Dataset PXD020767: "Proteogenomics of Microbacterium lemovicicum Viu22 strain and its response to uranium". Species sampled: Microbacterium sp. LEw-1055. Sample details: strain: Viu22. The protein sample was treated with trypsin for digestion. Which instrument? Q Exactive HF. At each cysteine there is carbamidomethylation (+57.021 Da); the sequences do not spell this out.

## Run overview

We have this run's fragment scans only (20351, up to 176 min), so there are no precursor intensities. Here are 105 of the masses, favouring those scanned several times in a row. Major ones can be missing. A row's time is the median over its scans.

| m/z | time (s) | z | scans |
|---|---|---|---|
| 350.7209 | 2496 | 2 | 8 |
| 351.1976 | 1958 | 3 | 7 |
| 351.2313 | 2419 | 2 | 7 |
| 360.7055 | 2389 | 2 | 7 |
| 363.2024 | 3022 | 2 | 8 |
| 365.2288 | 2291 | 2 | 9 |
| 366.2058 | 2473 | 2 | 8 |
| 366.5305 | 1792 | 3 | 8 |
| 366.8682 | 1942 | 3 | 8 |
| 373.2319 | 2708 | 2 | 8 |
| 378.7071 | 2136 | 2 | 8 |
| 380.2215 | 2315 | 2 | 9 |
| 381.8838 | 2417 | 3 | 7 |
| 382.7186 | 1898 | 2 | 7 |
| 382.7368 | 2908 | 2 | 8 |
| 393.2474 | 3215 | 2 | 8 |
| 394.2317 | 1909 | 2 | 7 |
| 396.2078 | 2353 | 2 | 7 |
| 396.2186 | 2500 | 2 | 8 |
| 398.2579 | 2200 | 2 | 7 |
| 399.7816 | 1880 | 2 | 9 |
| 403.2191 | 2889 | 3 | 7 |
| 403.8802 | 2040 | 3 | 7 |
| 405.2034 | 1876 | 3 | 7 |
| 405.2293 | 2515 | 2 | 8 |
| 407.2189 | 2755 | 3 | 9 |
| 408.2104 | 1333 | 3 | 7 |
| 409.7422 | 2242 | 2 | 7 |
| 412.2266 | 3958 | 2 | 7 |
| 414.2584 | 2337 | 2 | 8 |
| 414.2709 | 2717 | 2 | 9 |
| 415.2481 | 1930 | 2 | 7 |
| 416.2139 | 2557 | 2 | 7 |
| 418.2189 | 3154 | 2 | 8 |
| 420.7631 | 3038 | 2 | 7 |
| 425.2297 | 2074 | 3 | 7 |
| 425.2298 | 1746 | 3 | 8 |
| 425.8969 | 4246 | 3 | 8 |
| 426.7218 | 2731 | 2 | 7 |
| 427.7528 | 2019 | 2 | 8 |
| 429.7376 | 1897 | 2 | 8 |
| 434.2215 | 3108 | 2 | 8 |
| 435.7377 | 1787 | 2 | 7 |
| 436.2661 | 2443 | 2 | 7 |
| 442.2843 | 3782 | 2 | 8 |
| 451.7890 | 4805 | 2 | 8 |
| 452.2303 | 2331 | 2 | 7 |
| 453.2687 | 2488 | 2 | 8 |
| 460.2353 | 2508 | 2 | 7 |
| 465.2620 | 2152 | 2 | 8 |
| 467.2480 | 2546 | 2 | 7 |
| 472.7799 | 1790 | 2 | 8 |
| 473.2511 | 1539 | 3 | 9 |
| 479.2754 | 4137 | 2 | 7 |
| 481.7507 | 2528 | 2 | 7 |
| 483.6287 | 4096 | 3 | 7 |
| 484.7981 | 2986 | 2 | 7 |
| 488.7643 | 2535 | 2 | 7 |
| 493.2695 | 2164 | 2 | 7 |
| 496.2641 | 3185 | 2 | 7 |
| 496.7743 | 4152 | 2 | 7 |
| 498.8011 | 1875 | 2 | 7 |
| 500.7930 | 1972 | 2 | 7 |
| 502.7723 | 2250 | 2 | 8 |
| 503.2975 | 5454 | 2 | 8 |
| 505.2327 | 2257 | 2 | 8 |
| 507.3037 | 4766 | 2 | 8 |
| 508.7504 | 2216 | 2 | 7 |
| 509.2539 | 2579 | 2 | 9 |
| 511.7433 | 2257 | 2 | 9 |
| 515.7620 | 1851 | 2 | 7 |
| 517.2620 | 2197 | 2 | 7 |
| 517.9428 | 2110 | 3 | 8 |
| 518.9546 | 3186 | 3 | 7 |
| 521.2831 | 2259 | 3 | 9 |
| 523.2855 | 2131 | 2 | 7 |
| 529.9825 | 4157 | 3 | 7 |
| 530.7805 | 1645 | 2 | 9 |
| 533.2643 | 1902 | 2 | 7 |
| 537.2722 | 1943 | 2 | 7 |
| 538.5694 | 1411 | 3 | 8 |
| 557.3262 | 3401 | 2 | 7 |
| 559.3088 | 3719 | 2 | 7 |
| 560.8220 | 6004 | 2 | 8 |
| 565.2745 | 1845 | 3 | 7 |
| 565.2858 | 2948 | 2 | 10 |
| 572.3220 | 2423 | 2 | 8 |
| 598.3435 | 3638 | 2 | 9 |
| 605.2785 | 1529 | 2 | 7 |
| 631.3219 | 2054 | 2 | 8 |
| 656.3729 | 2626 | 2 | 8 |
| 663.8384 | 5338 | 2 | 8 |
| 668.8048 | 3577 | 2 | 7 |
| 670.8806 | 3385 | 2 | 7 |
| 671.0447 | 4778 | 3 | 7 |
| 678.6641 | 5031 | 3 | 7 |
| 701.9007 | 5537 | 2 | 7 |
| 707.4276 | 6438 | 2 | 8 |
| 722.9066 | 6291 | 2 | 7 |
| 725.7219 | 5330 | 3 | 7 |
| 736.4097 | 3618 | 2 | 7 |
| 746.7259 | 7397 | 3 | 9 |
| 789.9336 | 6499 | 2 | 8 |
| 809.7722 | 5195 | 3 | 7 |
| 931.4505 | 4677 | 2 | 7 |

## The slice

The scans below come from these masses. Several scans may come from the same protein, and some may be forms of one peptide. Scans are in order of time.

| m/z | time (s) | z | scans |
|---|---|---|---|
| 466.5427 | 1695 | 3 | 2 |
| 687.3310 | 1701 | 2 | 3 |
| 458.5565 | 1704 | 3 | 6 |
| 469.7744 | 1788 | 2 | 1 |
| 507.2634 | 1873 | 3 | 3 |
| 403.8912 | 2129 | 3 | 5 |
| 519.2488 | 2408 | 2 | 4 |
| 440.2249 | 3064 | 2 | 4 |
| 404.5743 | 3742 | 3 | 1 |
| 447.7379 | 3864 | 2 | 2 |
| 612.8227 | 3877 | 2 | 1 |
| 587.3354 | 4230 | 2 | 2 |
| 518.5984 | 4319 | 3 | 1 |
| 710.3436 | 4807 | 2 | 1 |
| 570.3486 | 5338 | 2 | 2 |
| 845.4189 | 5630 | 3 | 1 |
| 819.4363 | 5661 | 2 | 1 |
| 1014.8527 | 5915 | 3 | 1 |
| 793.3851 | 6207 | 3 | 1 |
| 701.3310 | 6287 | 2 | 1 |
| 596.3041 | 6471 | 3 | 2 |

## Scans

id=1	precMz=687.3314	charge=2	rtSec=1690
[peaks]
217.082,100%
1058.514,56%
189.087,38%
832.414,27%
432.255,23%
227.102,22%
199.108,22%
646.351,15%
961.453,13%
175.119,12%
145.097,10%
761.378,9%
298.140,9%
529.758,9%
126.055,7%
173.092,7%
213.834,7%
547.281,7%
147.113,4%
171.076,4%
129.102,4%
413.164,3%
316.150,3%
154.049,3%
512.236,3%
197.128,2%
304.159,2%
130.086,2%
Best candidate: SEVPEADVDKER (prob. 99%)
Annotation: 217.082: b2, 1058.514: y9, 189.087: a2, 832.414: y7, 432.255: y3, 227.102: internal-PE, 199.108: internal-PE-CO, 646.351: y5, 961.453: y8, 175.119: y1, 761.378: y6, 298.140: b3-H2O, 529.758: y9++, 547.281: y4, 413.164: internal-PEAD, 316.150: b3, 512.236: internal-PEADV, 197.128: internal-VP, 304.159: y2

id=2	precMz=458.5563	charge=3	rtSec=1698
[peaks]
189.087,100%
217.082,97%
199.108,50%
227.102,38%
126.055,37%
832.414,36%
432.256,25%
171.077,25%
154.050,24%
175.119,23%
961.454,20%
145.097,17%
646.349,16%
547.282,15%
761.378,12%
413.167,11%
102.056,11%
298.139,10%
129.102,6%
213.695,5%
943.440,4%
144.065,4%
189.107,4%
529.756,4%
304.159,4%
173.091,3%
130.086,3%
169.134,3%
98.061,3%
The same neutral mass as scan 1, at another charge and at about the same time. Shared peaks include scan 1's y2, y3, y4, y5, y6, y7, y8 and y9++.
Best candidate: SEVPEADVDKER (prob. 99%)
Annotation: 189.087: a2, 217.082: b2, 199.108: internal-PE-CO, 227.102: internal-PE, 832.414: y7, 432.256: y3, 175.119: y1, 961.454: y8, 646.349: y5, 547.282: y4, 761.378: y6, 413.167: internal-PEAD, 102.056: immonium E, 298.139: b3-H2O, 943.440: y8-H2O, 529.756: y9++, 304.159: y2

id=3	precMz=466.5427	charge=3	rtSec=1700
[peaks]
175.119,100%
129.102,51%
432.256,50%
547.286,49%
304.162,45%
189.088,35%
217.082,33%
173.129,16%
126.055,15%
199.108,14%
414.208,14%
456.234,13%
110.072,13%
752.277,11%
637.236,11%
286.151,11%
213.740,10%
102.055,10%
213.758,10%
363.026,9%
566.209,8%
Relative to scan 1, the neutral mass is about 23.96 Da heavier. The peaks in common include scan 1's b2, y1, y2, y3 and y4.
Best candidate: SEVPEADVDKER plus an aluminium ion in place of three protons (+23.958 Da), site not determined (prob. 90%)
Annotation: 175.119: y1, 432.256: y3, 547.286: y4, 304.162: y2, 189.088: a2, 217.082: b2, 752.277: b7, 637.236: b6, 286.151: y2-H2O, 102.055: immonium E, 566.209: b5

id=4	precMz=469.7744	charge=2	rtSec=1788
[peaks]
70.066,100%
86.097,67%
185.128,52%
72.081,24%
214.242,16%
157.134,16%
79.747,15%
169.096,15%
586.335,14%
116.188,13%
Best candidate: IAAPATAAPR (prob. 60%)
Annotation: 70.066: immonium P, 86.097: immonium L/I, 185.128: b2, 157.134: a2, 169.096: internal-AP, 586.335: y6

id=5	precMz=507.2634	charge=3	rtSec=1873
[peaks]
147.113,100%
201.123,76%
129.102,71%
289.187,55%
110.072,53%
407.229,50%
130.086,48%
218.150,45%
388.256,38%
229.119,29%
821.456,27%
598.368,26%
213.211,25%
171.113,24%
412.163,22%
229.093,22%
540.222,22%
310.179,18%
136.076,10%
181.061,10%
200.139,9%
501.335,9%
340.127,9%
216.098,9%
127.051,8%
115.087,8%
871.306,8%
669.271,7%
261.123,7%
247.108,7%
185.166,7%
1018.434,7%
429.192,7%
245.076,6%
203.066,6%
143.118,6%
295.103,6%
Best candidate: VEEGGNLANKTPYK (prob. 90%)
Annotation: 147.113: y1, 201.123: a2, 129.102: y1-H2O, 407.229: y3, 130.086: y1-NH3, 229.119: b2, 821.456: y7, 229.093: internal-GGN, 310.179: y2, 136.076: immonium Y

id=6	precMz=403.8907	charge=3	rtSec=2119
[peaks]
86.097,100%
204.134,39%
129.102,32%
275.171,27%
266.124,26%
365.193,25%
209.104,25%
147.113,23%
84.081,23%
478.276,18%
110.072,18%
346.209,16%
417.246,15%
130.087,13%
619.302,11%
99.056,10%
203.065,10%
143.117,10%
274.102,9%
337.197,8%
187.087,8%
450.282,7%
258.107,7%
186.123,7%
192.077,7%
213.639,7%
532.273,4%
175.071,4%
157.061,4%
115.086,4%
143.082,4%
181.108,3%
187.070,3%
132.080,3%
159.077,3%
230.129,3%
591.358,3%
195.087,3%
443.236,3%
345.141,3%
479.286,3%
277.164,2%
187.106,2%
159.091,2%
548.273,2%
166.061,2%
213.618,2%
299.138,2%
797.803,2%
Best candidate: AHGVLLSDAAAGK (prob. 99%)
Annotation: 86.097: immonium L/I, 204.134: y2, 129.102: y1-H2O, 275.171: y3, 266.124: b3, 365.193: b4, 209.104: b2, 147.113: y1, 84.081: immonium K-NH3, 478.276: b5, 110.072: immonium H, 346.209: y4, 417.246: y5, 130.087: y1-NH3, 619.302: y7, 203.065: internal-SD, 274.102: internal-SDA, 337.197: a4, 450.282: a5, 258.107: internal-DAA, 186.123: y2-H2O, 532.273: y6, 175.071: internal-SD-CO, 115.086: internal-AA-CO, 143.082: internal-AA, 181.108: a2, 187.070: internal-DA, 159.077: internal-DA-CO, 591.358: b6, 195.087: internal-HG, 345.141: internal-SDAA, 187.106: y2-NH3

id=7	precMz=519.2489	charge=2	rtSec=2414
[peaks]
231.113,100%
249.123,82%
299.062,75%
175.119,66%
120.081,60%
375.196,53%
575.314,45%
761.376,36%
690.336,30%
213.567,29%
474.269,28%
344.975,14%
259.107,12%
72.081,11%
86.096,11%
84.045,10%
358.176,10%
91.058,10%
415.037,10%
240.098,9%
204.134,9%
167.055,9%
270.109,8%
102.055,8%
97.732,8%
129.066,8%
Best candidate: EFADTVAER (prob. 99%)
Annotation: 249.123: a2, 175.119: y1, 120.081: immonium F, 375.196: y3, 575.314: y5, 761.376: y7, 690.336: y6, 474.269: y4, 259.107: b2-H2O, 72.081: immonium V, 84.045: immonium E-H2O, 358.176: y3-NH3, 102.055: a1

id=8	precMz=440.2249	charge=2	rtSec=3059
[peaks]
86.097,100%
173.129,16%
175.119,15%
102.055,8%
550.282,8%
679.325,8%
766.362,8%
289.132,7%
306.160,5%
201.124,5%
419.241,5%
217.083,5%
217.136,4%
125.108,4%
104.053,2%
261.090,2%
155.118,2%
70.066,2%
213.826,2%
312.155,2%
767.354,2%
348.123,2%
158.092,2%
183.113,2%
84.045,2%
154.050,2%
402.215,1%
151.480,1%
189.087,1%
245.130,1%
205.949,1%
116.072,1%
Best candidate: LSEMIMR (prob. 99%)
Annotation: 86.097: immonium L/I, 173.129: a2, 175.119: y1, 102.055: immonium E, 550.282: y4, 679.325: y5, 766.362: y6, 289.132: y2-NH3, 306.160: y2, 201.124: b2, 419.241: y3, 217.083: internal-SE, 217.136: internal-MI-CO, 104.053: immonium M, 261.090: internal-EM, 312.155: b3-H2O, 348.123: internal-SEM, 158.092: y1-NH3, 183.113: b2-H2O, 84.045: immonium E-H2O, 402.215: y3-NH3, 189.087: internal-SE-CO, 245.130: internal-MI

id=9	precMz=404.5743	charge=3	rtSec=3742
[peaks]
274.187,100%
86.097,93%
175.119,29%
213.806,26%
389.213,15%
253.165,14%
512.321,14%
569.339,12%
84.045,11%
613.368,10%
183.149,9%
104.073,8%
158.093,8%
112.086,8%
Best candidate: LRIETPIDVR (prob. 99%)
Annotation: 274.187: y2, 86.097: immonium L/I, 175.119: y1, 389.213: y3, 253.165: b2-NH3, 512.321: b4, 84.045: immonium E-H2O, 613.368: b5, 158.093: y1-NH3, 112.086: immonium R-NH3

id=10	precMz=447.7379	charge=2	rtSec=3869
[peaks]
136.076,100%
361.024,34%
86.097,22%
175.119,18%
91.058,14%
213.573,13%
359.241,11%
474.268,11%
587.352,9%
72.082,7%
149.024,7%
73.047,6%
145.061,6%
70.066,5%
Best candidate: SGYLDALR (prob. 99%)
Annotation: 136.076: immonium Y, 86.097: immonium L/I, 175.119: y1, 359.241: y3, 474.268: y4, 587.352: y5, 145.061: b2

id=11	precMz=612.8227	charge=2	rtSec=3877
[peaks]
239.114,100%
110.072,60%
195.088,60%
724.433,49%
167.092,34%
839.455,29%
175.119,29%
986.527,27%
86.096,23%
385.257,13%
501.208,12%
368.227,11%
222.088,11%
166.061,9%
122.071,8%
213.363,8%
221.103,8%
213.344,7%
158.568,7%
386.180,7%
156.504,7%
Best candidate: THFDIPEPIR (prob. 99%)
Annotation: 239.114: b2, 110.072: immonium H, 724.433: y6, 839.455: y7, 175.119: y1, 986.527: y8, 86.096: immonium L/I, 385.257: y3, 501.208: b4, 368.227: y3-NH3, 221.103: b2-H2O, 386.180: b3

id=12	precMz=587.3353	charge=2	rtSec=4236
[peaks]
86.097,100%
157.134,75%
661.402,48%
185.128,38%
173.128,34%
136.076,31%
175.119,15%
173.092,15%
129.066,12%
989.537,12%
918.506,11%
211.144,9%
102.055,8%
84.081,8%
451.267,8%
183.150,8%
Best candidate: ALAGAEPLYLR (prob. 99%)
Annotation: 86.097: immonium L/I, 157.134: a2, 661.402: y5, 185.128: b2, 136.076: immonium Y, 175.119: y1, 129.066: internal-AG, 989.537: y9, 918.506: y8, 211.144: internal-PL, 102.055: immonium E, 451.267: y3, 183.150: internal-PL-CO

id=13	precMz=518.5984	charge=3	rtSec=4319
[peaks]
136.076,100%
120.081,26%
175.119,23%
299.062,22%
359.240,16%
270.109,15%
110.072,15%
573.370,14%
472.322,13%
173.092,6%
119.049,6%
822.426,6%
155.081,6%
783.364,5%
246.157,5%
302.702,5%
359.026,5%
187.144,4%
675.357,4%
Best candidate: ESGHTASFYTLIAR selected as M+1 (prob. 90%)
Annotation: 136.076: immonium Y, 120.081: immonium F, 175.119: y1, 359.240: y3, 110.072: immonium H, 573.370: y5, 472.322: y4, 173.092: internal-TA, 155.081: internal-TA-H2O, 246.157: y2

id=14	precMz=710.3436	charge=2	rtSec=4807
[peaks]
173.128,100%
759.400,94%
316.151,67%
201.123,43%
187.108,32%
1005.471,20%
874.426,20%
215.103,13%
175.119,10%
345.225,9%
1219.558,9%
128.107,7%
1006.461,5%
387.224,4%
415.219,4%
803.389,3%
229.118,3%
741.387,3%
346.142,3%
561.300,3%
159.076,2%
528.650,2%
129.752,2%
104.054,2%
Best candidate: SIDVMDPTSELGR (prob. 99%)
Annotation: 173.128: a2, 759.400: y7, 316.151: b3, 201.123: b2, 187.108: internal-DV-CO, 1005.471: y9, 874.426: y8, 215.103: internal-DV, 175.119: y1, 345.225: y3, 1219.558: y11, 387.224: a4, 415.219: b4, 229.118: internal-ID, 741.387: y7-H2O, 346.142: internal-DVM, 561.300: y5, 104.054: immonium M

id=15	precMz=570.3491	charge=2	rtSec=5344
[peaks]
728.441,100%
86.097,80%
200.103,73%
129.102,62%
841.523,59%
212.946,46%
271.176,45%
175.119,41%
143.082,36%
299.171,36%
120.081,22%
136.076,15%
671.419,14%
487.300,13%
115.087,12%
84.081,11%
Best candidate: AAGVLGAIGAIAR (prob. 99%)
Annotation: 728.441: y8, 86.097: immonium L/I, 200.103: b3, 841.523: y9, 271.176: a4, 175.119: y1, 143.082: b2, 299.171: b4, 671.419: y7, 487.300: y5, 115.087: a2

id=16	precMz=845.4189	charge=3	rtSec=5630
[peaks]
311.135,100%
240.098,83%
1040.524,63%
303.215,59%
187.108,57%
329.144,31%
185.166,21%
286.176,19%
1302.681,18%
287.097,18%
Best candidate: EQAIINGDIDYYVGTYSITDKR (prob. 55%)
Annotation: 311.135: b3-H2O, 240.098: b2-H2O, 1040.524: y9, 303.215: y2, 329.144: b3, 1302.681: y11, 287.097: internal-NGD

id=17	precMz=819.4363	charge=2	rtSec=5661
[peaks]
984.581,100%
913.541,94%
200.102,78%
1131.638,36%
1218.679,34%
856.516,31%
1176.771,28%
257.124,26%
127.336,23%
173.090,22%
Best candidate: AQGYSFAGPVSIALTR (prob. 90%)
Annotation: 984.581: y10, 913.541: y9, 200.102: b2, 1131.638: y11, 1218.679: y12, 856.516: y8, 257.124: b3

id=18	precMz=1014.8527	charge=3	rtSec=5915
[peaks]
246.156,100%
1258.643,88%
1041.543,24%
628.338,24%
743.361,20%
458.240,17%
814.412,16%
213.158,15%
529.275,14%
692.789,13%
Best candidate: LVAGGGRPEGFPTGNFVQPTVFADVAPDAR (prob. 90%)
Annotation: 246.156: y2, 1258.643: y12, 1041.543: b11, 628.338: y6, 743.361: y7, 458.240: y4, 814.412: y8, 213.158: b2, 529.275: y5

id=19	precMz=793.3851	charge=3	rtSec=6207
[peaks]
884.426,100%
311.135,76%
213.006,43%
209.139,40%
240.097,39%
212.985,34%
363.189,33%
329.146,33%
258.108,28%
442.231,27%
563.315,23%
Best candidate: EQAIINGDIDYYVGTYSITDK (prob. 85%)
Annotation: 311.135: b3-H2O, 240.097: b2-H2O, 363.189: y3, 329.146: b3, 258.108: b2, 442.231: b4

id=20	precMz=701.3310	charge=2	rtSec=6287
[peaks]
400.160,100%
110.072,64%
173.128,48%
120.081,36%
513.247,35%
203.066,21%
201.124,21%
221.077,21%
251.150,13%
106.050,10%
Best candidate: DFHLPEELSLDS (prob. 90%)
Annotation: 400.160: b3, 110.072: immonium H, 173.128: internal-LS-CO, 120.081: immonium F, 513.247: b4, 203.066: y2-H2O, 201.124: internal-LS, 221.077: y2, 251.150: internal-HL, 106.050: y1

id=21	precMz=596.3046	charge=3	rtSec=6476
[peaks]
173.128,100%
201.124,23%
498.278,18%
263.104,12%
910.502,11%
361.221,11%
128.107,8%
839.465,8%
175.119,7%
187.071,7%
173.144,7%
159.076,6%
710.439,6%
Best candidate: TVFDADDLAELVHSVR (prob. 90%)
Annotation: 173.128: a2, 201.124: b2, 498.278: y4, 263.104: internal-FD, 910.502: y8, 361.221: y3, 839.465: y7, 175.119: y1, 187.071: internal-DA, 159.076: internal-DA-CO, 710.439: y6

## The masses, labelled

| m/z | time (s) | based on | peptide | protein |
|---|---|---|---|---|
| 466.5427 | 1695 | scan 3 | SEVPEADVDKER + an aluminium ion in place of three protons (+23.958 Da) (site open) | - |
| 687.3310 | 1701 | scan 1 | SEVPEADVDKER | - |
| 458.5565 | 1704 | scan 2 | SEVPEADVDKER | - |
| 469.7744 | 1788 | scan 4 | IAAPATAAPR (uncertain) | - |
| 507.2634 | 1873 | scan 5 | VEEGGNLANKTPYK | a variant or close relative of glnA |
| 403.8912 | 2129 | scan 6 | AHGVLLSDAAAGK | - |
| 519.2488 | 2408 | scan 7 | EFADTVAER | - |
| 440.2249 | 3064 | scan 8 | LSEMIMR | - |
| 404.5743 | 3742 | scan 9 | LRIETPIDVR | - |
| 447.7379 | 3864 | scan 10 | SGYLDALR | DNA 3'-5' helicase (A0AAJ5VD16) |
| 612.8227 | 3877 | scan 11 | THFDIPEPIR | - |
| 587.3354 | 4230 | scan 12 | ALAGAEPLYLR | - |
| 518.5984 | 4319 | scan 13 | ESGHTASFYTLIAR selected as M+1 | - |
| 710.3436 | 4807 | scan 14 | SIDVMDPTSELGR | - |
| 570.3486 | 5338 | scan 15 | AAGVLGAIGAIAR | - |
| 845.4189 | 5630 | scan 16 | EQAIINGDIDYYVGTYSITDKR (uncertain) | ABC transporter substrate-binding protein (A0A4Y3QHR8), if the peptide is right |
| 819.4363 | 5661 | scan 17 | AQGYSFAGPVSIALTR | - |
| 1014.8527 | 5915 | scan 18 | LVAGGGRPEGFPTGNFVQPTVFADVAPDAR | - |
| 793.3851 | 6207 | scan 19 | EQAIINGDIDYYVGTYSITDK | ABC transporter substrate-binding protein (A0A4Y3QHR8) |
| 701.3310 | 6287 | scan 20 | DFHLPEELSLDS | - |
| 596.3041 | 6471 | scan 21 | TVFDADDLAELVHSVR | - |